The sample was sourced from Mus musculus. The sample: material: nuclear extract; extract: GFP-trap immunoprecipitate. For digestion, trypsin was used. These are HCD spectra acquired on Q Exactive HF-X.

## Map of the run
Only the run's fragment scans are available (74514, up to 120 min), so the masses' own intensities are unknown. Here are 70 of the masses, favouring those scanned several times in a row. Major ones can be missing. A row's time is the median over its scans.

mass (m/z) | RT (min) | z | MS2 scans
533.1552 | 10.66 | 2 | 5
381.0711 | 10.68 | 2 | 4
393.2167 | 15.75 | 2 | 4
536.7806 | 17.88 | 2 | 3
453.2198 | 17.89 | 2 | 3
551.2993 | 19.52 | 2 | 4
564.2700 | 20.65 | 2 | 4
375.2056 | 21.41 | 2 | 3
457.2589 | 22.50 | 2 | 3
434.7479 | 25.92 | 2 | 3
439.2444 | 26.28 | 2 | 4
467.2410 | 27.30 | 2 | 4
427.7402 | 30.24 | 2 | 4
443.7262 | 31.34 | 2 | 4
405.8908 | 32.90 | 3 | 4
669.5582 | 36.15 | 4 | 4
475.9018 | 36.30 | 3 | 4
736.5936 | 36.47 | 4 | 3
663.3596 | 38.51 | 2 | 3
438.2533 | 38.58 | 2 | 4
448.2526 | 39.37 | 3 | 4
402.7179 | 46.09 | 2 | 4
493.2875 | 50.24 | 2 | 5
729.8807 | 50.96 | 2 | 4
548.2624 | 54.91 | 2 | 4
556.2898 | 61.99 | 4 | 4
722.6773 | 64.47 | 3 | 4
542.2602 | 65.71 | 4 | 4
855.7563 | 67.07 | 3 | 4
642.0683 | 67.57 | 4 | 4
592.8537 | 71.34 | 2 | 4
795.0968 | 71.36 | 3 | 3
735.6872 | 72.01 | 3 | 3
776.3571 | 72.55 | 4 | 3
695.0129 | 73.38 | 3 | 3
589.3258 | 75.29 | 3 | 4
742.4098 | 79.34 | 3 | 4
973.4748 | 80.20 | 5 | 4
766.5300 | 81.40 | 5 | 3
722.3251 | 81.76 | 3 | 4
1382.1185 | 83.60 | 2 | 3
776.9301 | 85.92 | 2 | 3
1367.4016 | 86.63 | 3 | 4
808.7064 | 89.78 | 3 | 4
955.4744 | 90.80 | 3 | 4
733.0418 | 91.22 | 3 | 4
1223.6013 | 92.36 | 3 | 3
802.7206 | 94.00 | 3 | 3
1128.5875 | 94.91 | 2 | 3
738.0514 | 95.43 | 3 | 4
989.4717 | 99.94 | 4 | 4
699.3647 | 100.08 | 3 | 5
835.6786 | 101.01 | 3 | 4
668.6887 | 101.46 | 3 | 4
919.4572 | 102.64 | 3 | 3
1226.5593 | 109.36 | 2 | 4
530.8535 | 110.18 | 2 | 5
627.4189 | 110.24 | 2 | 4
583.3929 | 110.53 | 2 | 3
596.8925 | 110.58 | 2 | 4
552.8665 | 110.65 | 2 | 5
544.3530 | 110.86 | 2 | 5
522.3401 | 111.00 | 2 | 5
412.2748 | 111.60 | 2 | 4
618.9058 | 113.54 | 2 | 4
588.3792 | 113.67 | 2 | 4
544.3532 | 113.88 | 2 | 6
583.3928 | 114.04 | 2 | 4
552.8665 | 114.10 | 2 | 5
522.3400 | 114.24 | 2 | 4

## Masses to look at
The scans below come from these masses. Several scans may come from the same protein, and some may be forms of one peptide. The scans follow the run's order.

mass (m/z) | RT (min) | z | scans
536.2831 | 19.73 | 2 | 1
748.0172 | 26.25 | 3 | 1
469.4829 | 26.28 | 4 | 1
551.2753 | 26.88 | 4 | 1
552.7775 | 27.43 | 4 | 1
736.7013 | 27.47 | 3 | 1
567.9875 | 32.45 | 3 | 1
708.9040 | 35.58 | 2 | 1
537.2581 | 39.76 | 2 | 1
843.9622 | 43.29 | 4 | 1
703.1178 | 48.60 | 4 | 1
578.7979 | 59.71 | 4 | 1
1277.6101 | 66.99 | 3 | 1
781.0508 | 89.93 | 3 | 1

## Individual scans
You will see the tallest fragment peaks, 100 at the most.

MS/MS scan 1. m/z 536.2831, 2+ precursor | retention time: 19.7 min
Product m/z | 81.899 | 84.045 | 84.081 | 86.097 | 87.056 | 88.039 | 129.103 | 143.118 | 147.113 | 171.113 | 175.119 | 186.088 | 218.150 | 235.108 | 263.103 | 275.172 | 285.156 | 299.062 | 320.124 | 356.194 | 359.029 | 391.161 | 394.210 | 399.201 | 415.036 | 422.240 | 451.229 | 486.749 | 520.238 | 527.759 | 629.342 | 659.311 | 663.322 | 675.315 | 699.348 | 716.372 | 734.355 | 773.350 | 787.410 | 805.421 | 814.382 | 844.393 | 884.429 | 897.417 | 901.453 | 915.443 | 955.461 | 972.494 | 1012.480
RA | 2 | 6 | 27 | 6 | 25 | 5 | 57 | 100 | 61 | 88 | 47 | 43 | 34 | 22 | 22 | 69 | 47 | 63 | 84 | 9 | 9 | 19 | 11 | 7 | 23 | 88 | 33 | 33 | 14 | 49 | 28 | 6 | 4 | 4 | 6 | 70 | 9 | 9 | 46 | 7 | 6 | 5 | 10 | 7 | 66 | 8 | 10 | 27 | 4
Peak annotations: 147.113 is y1 +K, 629.342 is y4 +YYR, 716.372 is y5 +S, 787.410 is y6 +A, 394.210 is y6(2+), 901.453 is y7 +N, 451.229 is y7(2+), 972.494 is y8 +A, 486.749 is y8(2+), 171.113 is b2 +VA, 285.156 is b3 +N, 356.194 is b4 +A, 129.103 is y1-18, 699.348 is y5-17, 884.429 is y7-17, 955.461 is y8-17, 143.118 is a2, 186.088 is internal-AN, 84.081 is immonium K-17, 87.056 is immonium N
Assignment: VANASYYRK 99%
From: U2 snRNP-associated SURP motif-containing protein (U2surp, Q6NV83)

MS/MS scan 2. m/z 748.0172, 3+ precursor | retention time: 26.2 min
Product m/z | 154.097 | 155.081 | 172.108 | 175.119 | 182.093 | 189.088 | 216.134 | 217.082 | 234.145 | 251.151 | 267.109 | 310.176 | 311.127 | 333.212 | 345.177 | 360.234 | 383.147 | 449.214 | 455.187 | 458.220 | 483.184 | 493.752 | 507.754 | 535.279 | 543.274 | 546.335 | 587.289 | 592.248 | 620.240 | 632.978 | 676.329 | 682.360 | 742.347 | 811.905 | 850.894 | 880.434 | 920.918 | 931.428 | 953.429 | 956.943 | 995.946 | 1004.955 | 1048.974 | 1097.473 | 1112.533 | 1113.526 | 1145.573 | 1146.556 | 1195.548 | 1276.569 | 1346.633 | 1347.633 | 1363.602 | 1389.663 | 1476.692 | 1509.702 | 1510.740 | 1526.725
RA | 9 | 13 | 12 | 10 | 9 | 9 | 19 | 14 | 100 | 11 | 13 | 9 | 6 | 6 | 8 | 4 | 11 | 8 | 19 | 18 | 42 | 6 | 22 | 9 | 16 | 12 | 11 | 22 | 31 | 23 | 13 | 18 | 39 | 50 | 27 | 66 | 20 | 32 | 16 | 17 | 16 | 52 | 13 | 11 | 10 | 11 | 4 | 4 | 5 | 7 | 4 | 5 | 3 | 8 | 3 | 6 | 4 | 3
Peak annotations: 234.145 is y2 +SK, 535.279 is y5 +ATE, 1145.573 is y10, 1509.702 is y13 +YSN, 811.905 is y14(2+) +L, 880.434 is y15(2+) +H, 632.978 is y16(3+) +H, 217.082 is b2 +SE, 483.184 is b4 +EH, 620.240 is b5 +H, 1097.473 is b9, 1004.955 is b17(2+), 216.134 is y2-18, 345.177 is y3-18, 1276.569 is b11-17, 931.428 is b16-18(2+), 995.946 is b17-18(2+), 189.088 is a2, 455.187 is a4, 592.248 is a5, 742.347 is precursor-17(3+), 251.151 is internal-HL, 267.109 is internal-EH
Assignment: SEEHHLYSNPVREEATESK 90%
From: U2 snRNP-associated SURP motif-containing protein (U2surp, Q6NV83)

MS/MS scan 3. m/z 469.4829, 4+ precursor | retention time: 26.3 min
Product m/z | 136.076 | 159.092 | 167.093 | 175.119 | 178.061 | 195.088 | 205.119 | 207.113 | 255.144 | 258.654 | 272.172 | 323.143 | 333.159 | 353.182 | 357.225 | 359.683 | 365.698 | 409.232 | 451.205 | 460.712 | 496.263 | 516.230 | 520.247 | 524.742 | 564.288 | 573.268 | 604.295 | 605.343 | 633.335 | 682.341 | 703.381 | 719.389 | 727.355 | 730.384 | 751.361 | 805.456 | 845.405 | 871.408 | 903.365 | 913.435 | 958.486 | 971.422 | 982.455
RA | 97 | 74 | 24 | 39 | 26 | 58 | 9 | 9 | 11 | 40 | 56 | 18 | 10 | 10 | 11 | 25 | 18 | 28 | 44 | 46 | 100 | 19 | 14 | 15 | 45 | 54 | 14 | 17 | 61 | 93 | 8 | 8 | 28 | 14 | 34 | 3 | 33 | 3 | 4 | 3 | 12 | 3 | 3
Peak annotations: 175.119 is y1 +R, 258.654 is y4(2+) +GQR, 359.683 is y6(2+) +SD, 460.712 is y8(2+) +SD, 524.742 is y9(2+) +Q, 573.268 is y10(2+) +P, 357.225 is b3 +LSR, 633.335 is b5 +FE, 730.384 is b6 +P, 365.698 is b6(2+), 516.230 is y9-17(2+), 605.343 is a5
Assignment: LSRFEPPQSDSDGQRR 99%
From: U2 snRNP-associated SURP motif-containing protein (U2surp, Q6NV83)

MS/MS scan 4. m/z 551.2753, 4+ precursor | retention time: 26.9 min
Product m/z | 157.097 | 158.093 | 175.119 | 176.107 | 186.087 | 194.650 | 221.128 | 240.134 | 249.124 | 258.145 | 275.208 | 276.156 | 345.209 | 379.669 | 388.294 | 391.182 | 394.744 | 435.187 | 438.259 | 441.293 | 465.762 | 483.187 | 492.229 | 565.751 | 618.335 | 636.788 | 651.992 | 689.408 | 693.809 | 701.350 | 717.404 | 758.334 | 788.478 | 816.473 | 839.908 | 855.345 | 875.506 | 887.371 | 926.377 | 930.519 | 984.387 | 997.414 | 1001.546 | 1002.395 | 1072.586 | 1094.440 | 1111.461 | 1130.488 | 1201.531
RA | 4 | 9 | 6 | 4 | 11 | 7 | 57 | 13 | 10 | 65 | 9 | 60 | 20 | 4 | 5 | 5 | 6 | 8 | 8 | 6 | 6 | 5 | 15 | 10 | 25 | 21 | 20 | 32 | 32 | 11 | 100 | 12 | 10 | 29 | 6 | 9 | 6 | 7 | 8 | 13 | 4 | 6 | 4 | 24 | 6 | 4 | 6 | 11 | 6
Peak annotations: 276.156 is y2 +EK, 391.182 is y3 +D, 492.229 is y4 +T, 758.334 is y6 +HE, 379.669 is y6(2+), 887.371 is y7 +E, 1002.395 is y8 +D, 1130.488 is y9 +K, 565.751 is y9(2+), 1201.531 is y10 +A, 636.788 is y11(2+) +A, 693.809 is y12(2+) +N, 651.992 is y18(3+), 249.124 is b2 +TF, 618.335 is b6, 717.404 is b7 +V, 816.473 is b8 +V, 930.519 is b9 +N, 465.762 is b9(2+), 1001.546 is b10 +A, 1072.586 is b11 +A, 258.145 is y2-18, 435.187 is y7-18(2+), 984.387 is y8-18, 221.128 is a2, 689.408 is a7, 788.478 is a8, 157.097 is internal-GV, 158.093 is internal-NA-28, 186.087 is internal-NA, 483.187 is internal-HETD
Assignment: TFVRGGVVNAAKDEHETDEK 99%
From: U2 snRNP-associated SURP motif-containing protein (U2surp, Q6NV83)

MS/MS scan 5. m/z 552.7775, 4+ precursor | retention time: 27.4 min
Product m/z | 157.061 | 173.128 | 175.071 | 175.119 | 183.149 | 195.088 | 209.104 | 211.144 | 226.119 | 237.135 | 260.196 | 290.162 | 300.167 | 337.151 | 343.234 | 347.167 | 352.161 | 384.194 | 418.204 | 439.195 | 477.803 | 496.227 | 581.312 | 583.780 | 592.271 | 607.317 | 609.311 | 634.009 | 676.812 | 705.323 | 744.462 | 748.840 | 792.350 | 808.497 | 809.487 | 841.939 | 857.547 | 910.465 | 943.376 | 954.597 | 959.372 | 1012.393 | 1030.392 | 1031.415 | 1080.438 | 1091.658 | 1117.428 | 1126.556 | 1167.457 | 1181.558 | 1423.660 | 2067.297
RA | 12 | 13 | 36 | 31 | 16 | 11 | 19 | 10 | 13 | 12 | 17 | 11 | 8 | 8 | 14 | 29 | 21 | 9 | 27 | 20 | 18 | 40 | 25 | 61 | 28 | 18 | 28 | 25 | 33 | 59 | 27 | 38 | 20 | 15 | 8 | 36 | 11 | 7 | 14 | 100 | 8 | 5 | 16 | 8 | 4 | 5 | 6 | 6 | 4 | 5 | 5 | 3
Peak annotations: 260.196 is y2 +LK, 744.462 is y6, 857.547 is y7 +L, 954.597 is y8 +P, 477.803 is y8(2+), 1091.658 is y9 +H, 841.939 is y16(2+), 910.465 is y17(2+) +H, 607.317 is y17(3+), 175.071 is b2 +SS, 157.061 is b2-18, 352.161 is internal-DVH, 439.195 is internal-SDVH
Assignment: SSDVHSSGSSDAHPLLENKLK 90%
From: a variant or close relative of U2 snRNP-associated SURP motif-containing protein (U2surp, Q6NV83)

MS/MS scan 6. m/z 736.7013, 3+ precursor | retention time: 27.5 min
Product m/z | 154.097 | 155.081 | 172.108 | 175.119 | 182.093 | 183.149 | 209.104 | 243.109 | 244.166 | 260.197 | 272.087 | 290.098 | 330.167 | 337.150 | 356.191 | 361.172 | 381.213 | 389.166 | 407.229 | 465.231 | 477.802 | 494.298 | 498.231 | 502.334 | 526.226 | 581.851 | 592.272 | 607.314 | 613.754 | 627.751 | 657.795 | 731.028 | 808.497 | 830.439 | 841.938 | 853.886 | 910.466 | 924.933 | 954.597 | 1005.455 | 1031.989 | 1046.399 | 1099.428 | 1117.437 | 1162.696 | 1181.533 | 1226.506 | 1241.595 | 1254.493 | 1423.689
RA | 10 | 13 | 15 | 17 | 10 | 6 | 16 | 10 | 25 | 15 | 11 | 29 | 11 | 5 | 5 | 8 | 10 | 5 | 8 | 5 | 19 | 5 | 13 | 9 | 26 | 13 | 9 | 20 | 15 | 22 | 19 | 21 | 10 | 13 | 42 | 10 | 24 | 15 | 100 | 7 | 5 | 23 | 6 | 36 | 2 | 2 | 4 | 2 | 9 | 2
The same neutral mass as scan 5, at another charge and at about the same time. The peaks in common include that scan's y2, y8, y8(2+), y16(2+) and y17(2+).
Peak annotations: 260.197 is y2 +LK, 502.334 is y4 +NK, 954.597 is y8, 477.802 is y8(2+), 1162.696 is y10 +AH, 581.851 is y10(2+), 841.938 is y16(2+), 910.466 is y17(2+) +H, 290.098 is b3 +SSD, 389.166 is b4 +V, 526.226 is b5 +H, 1046.399 is b11, 1117.437 is b12 +A, 1254.493 is b13 +H, 627.751 is b13(2+), 853.886 is b17(2+), 272.087 is b3-18, 1099.428 is b12-18, 361.172 is a4, 498.231 is a5, 1226.506 is a13, 731.028 is precursor-17(3+), 209.104 is internal-AH
Assignment: SSDVHSSGSSDAHPLLENKLK 90%
From: a variant or close relative of U2 snRNP-associated SURP motif-containing protein (U2surp, Q6NV83)

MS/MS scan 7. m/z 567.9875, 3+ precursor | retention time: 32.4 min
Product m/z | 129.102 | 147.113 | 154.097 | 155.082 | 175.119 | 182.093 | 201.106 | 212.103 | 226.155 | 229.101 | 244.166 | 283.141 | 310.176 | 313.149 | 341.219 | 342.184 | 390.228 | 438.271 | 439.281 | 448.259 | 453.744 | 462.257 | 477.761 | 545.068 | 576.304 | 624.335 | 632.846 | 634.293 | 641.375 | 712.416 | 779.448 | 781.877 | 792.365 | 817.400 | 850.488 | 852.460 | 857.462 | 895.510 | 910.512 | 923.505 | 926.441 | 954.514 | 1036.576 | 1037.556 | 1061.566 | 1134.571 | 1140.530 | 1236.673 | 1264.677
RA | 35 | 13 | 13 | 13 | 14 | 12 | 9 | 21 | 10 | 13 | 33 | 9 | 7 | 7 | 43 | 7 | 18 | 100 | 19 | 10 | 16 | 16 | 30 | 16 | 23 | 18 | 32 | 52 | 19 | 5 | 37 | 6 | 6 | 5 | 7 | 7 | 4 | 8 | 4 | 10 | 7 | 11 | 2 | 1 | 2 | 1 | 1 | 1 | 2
Peak annotations: 147.113 is y1 +K, 244.166 is y2 +P, 341.219 is y3 +P, 438.271 is y4 +P, 779.448 is y7 +PML, 390.228 is y7(2+), 850.488 is y8 +A, 641.375 is b5, 923.505 is b8 +PNA, 462.257 is b8(2+), 576.304 is b10(2+) +PM, 1264.677 is b11 +L, 632.846 is b11(2+), 129.102 is y1-18, 226.155 is y2-18, 453.744 is b8-17(2+), 1134.571 is b10-17, 895.510 is a8, 201.106 is internal-PM-28, 212.103 is internal-NP, 229.101 is internal-PM, 283.141 is internal-PNA, 342.184 is internal-PML
Assignment: ERLKNPNAPMLPPPK 99%
From: U2 snRNP-associated SURP motif-containing protein (U2surp, Q6NV83)

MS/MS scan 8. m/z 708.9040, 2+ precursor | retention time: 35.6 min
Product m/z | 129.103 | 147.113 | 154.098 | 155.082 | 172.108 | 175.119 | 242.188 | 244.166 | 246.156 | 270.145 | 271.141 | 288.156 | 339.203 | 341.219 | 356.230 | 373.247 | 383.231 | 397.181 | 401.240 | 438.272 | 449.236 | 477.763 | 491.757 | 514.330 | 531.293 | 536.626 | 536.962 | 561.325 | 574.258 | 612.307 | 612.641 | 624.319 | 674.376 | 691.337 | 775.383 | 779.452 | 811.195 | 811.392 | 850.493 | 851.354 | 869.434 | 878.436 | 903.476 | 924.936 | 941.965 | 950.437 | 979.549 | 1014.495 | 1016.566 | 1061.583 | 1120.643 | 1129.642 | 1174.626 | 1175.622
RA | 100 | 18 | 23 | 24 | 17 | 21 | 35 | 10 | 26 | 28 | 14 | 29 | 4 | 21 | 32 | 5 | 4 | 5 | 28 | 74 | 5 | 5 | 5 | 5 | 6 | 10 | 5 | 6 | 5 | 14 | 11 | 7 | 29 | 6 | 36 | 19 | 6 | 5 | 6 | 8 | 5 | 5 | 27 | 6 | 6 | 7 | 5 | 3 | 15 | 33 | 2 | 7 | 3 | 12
Against scan 7, the neutral mass is about 285.15 Da lighter. Recurring here: that scan's y1, y2, y3, y4, y7 and y8. Shifted by that mass: that scan's b5 to 356.230 (b3 here), b11 to 979.549 (b9 here).
Peak annotations: 147.113 is y1 +K, 244.166 is y2 +P, 341.219 is y3 +P, 438.272 is y4 +P, 779.452 is y7 +PML, 850.493 is y8 +A, 1061.583 is y10 +PN, 531.293 is y10(2+), 1175.622 is y11 +N, 242.188 is b2 +LK, 356.230 is b3 +N, 979.549 is b9, 129.103 is y1-18, 339.203 is b3-17, 397.181 is internal-NPNA, 624.319 is internal-PNAPML
Assignment: LKNPNAPMLPPPK 99%
From: U2 snRNP-associated SURP motif-containing protein (U2surp, Q6NV83)

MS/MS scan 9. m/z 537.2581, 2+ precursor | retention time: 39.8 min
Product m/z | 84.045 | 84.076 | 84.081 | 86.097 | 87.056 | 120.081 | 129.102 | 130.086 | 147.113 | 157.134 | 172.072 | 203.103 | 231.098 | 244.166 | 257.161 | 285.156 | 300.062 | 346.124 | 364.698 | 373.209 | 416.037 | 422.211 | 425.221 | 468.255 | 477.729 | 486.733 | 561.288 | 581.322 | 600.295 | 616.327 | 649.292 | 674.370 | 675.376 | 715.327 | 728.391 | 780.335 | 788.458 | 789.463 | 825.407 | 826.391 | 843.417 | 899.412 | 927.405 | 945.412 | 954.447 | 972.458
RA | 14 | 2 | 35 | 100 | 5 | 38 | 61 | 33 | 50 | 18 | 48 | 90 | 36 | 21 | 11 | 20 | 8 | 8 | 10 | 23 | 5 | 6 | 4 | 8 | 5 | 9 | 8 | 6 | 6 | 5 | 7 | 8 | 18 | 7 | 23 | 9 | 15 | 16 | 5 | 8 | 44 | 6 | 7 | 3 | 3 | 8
Peak annotations: 147.113 is y1 +K, 425.221 is y3 +MF, 581.322 is y4 +R, 728.391 is y5 +F, 364.698 is y5(2+), 843.417 is y6 +D, 422.211 is y6(2+), 972.458 is y7 +E, 486.733 is y7(2+), 231.098 is b2 +TE, 346.124 is b3 +D, 649.292 is b5 +FR, 780.335 is b6 +M, 927.405 is b7 +F, 129.102 is y1-18, 130.086 is y1-17, 825.407 is y6-18, 826.391 is y6-17, 954.447 is y7-18, 477.729 is y7-18(2+), 203.103 is a2, 899.412 is a7, 84.045 is immonium E-18, 84.081 is immonium K-17, 120.081 is immonium F
Assignment: TEDFRMFK 99%
From: U2 snRNP-associated SURP motif-containing protein (U2surp, Q6NV83)
Looks chimeric with: GNIIISTPEK, 2+, precursor 536.31. Ions: 172.072 is b2, 285.156 is b3, 373.209 is y3, 561.288 is y5, 674.370 is y6

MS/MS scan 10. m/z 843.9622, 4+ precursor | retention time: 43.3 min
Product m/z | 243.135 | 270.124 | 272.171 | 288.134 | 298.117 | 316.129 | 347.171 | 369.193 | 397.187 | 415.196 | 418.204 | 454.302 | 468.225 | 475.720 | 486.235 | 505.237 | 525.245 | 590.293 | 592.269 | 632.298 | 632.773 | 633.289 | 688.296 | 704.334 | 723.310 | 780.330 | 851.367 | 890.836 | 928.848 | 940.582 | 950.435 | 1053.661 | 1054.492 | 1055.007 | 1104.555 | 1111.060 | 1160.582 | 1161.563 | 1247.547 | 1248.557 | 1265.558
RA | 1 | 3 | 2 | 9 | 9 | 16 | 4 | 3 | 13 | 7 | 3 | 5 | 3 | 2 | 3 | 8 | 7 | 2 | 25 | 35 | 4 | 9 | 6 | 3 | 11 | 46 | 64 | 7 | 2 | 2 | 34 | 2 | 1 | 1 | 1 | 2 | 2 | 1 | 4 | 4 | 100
Peak annotations: 454.302 is y4, 940.582 is y8, 1053.661 is y9 +I, 590.293 is b5, 704.334 is b6 +N, 1111.060 is b20(2+), 1160.582 is b21(2+) +V, 316.129 is b3-18
Assignment: FADQKNPPNQSSNERPPSLLVIETKKPPLK 60% / other 40%
From: U2 snRNP-associated SURP motif-containing protein (U2surp, Q6NV83), if the peptide is right

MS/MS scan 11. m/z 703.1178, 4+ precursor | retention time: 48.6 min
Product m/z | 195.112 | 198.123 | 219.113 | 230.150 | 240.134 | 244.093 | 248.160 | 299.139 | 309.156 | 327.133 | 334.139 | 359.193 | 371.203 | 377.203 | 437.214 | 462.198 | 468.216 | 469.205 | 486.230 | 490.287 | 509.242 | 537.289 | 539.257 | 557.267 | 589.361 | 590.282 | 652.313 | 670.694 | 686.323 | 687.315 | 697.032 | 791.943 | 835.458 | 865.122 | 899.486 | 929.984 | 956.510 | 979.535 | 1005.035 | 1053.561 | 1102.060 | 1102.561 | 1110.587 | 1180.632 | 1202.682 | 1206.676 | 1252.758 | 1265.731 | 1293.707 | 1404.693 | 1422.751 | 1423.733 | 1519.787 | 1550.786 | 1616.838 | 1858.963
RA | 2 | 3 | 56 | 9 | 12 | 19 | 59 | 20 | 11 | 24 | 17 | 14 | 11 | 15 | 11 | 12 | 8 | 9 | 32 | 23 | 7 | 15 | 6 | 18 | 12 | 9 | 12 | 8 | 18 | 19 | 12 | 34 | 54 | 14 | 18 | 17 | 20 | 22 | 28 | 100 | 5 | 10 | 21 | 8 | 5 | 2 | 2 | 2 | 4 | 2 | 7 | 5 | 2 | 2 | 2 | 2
Peak annotations: 248.160 is y2 +TK, 377.203 is y3 +E, 490.287 is y4 +I, 1252.758 is y11, 791.943 is y14(2+) +SNE, 835.458 is y15(2+) +S, 899.486 is y16(2+) +Q, 956.510 is y17(2+) +N, 1005.035 is y18(2+) +P, 1053.561 is y19(2+) +P, 1110.587 is y20(2+) +N, 219.113 is b2 +FA, 334.139 is b3 +D, 462.198 is b4 +Q, 230.150 is y2-18, 359.193 is y3-18, 686.323 is b6-18, 687.315 is b6-17, 195.112 is internal-PP, 244.093 is internal-DQ, 309.156 is internal-NPP, 371.203 is internal-QKN, 437.214 is internal-PPNQ, 486.230 is internal-DQKN
Assignment: FADQKNPPNQSSNERPPSLLVIETK 99%
From: U2 snRNP-associated SURP motif-containing protein (U2surp, Q6NV83)

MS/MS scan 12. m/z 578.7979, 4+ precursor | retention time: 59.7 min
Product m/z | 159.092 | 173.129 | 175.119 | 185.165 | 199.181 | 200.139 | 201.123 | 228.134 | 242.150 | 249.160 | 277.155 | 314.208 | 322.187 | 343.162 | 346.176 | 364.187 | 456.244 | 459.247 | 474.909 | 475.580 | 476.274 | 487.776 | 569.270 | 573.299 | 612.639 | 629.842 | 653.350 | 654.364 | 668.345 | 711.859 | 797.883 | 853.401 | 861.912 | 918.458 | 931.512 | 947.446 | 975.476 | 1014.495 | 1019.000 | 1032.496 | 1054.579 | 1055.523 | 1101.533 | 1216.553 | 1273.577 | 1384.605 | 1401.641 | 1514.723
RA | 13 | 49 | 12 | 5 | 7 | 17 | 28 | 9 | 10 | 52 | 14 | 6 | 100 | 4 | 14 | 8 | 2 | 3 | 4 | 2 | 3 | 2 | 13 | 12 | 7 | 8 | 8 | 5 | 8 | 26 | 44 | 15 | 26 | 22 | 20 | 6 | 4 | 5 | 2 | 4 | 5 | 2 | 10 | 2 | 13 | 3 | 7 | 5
Peak annotations: 175.119 is y1 +R, 322.187 is y2 +F, 668.345 is y10(2+), 711.859 is y11(2+) +S, 474.909 is y11(3+), 797.883 is y13(2+) +GD, 861.912 is y14(2+) +Q, 918.458 is y15(2+) +L, 612.639 is y15(3+), 277.155 is b2 +LY, 364.187 is b3 +S, 853.401 is y14-17(2+), 346.176 is b3-18, 249.160 is a2, 173.129 is internal-SI-28, 201.123 is internal-SI, 242.150 is internal-LQ, 314.208 is internal-SIL, 159.092 is immonium W
Assignment: LYSILQGDSPTKWRTEDFR 99%
From: U2 snRNP-associated SURP motif-containing protein (U2surp, Q6NV83)

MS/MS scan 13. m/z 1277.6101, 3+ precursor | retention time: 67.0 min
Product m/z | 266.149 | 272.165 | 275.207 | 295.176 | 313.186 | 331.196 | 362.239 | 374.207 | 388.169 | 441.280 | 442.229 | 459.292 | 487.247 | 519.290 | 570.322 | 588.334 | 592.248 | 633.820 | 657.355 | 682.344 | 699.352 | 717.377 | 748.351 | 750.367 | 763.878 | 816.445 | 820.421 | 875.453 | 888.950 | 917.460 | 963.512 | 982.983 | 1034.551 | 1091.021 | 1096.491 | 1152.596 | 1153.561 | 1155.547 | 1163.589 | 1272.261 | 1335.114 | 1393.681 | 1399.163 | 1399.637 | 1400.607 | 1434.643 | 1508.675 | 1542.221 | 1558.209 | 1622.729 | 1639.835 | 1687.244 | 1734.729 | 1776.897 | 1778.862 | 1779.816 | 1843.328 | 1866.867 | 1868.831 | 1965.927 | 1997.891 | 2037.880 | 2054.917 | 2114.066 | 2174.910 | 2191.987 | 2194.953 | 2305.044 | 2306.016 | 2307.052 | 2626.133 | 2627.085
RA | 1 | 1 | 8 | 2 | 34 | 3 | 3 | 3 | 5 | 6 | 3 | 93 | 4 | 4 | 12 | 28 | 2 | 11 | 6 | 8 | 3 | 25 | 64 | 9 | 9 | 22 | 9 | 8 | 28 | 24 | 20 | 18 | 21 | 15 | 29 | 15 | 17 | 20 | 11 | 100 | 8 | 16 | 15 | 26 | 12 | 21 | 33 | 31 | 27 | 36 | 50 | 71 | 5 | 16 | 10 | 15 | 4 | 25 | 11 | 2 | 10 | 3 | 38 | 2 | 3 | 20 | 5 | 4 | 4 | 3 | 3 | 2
Peak annotations: 275.207 is y2 +KK, 362.239 is y3 +S, 459.292 is y4 +P, 588.334 is y5 +E, 717.377 is y6 +E, 816.445 is y7 +V, 963.512 is y8 +F, 1034.551 is y9 +A, 1163.589 is y10 +E, 1393.681 is y12 +ET, 1779.816 is y15 +EEQ, 1866.867 is y16 +S, 1997.891 is y17 +M, 2054.917 is y18 +G, 2191.987 is y19 +H, 1096.491 is y19(2+), 2305.044 is y20 +L, 1542.221 is y27(2+), 592.248 is b5, 748.351 is b6 +R, 1152.596 is b10, 633.820 is b11(2+) +N, 682.344 is b12(2+) +P, 763.878 is b13(2+) +Y, 1639.835 is b14 +L, 820.421 is b14(2+), 1776.897 is b15 +H, 888.950 is b15(2+), 917.460 is b16(2+) +G, 982.983 is b17(2+) +M, 1091.021 is b19(2+) +SE, 1155.547 is b20(2+) +E, 1434.643 is b25(2+), 441.280 is y4-18, 570.322 is y5-18, 2037.880 is y18-17, 295.176 is internal-PSK-18, 313.186 is internal-PSK, 374.207 is internal-PYL, 442.229 is internal-EPSK, 519.290 is internal-PPPLN
Assignment: NGSFWRPPPLNPYLHGMSEEQETEAFVEEPSKK 99%
From: U2 snRNP-associated SURP motif-containing protein (U2surp, Q6NV83)

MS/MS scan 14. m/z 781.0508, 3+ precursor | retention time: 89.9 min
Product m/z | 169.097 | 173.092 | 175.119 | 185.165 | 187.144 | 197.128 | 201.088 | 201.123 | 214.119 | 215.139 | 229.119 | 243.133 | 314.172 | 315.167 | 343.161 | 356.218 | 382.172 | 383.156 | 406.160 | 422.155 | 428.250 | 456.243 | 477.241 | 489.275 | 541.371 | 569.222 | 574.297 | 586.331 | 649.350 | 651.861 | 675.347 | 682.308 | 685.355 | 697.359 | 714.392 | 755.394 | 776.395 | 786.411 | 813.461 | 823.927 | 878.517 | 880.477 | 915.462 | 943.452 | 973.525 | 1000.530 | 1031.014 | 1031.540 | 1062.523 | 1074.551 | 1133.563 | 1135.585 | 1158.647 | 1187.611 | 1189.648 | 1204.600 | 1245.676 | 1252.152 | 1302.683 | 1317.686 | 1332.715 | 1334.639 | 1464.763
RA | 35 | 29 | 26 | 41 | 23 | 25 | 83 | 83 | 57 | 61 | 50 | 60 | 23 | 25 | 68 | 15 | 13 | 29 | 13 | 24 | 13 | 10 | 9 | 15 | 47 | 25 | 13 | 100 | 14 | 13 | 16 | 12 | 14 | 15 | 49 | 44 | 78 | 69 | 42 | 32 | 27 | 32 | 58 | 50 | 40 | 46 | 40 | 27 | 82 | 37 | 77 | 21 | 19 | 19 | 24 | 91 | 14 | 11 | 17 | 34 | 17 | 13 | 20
Peak annotations: 786.411 is y8, 915.462 is y9 +E, 1062.523 is y10 +F, 1133.563 is y11 +A, 1204.600 is y12 +A, 1317.686 is y13 +L, 1464.763 is y14 +F, 943.452 is y17(2+) +YEE, 214.119 is b3 +AAA, 343.161 is b4 +E, 456.243 is b5 +I, 315.167 is a4, 428.250 is a5, 314.172 is internal-AEI, 406.160 is internal-EEF, 422.155 is internal-YEE, 569.222 is internal-YEEF
Assignment: AAAEIYEEFLAAFEGSD[Dehydrated]GNKVK 20% / AAAEIYEEFLAAFEGS[Dehydrated]DGNKVK 20% / other 60%
The site of the modification is ambiguous.
From: U2 snRNP-associated SURP motif-containing protein (U2surp, Q6NV83), if the peptide is right

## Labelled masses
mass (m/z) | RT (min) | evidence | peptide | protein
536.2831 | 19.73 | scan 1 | VANASYYRK | U2surp
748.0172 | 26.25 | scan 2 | SEEHHLYSNPVREEATESK | U2surp
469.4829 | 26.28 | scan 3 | LSRFEPPQSDSDGQRR | U2surp
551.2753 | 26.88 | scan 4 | TFVRGGVVNAAKDEHETDEK | U2surp
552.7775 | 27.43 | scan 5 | SSDVHSSGSSDAHPLLENKLK | a variant or close relative of U2surp
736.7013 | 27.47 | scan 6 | SSDVHSSGSSDAHPLLENKLK | a variant or close relative of U2surp
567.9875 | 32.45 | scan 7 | ERLKNPNAPMLPPPK | U2surp
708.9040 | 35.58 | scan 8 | LKNPNAPMLPPPK | U2surp
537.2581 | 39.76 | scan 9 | TEDFRMFK | U2surp
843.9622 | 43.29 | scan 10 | FADQKNPPNQSSNERPPSLLVIETKKPPLK (uncertain) | U2surp, if the peptide is right
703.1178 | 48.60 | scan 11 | FADQKNPPNQSSNERPPSLLVIETK | U2surp
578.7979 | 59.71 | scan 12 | LYSILQGDSPTKWRTEDFR | U2surp
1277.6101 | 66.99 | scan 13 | NGSFWRPPPLNPYLHGMSEEQETEAFVEEPSKK | U2surp
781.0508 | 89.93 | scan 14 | AAAEIYEEFLAAFEGSD[Dehydrated]GNKVK (only a guess) | U2surp, if the peptide is right

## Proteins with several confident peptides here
- Scans 1, 2, 3, 4, 5, 6, 7, 8, 9, 11, 12 and 13: 11 peptides of U2 snRNP-associated SURP motif-containing protein (U2surp, Q6NV83) or of its close relatives. Scans 10 and 14 may belong here too.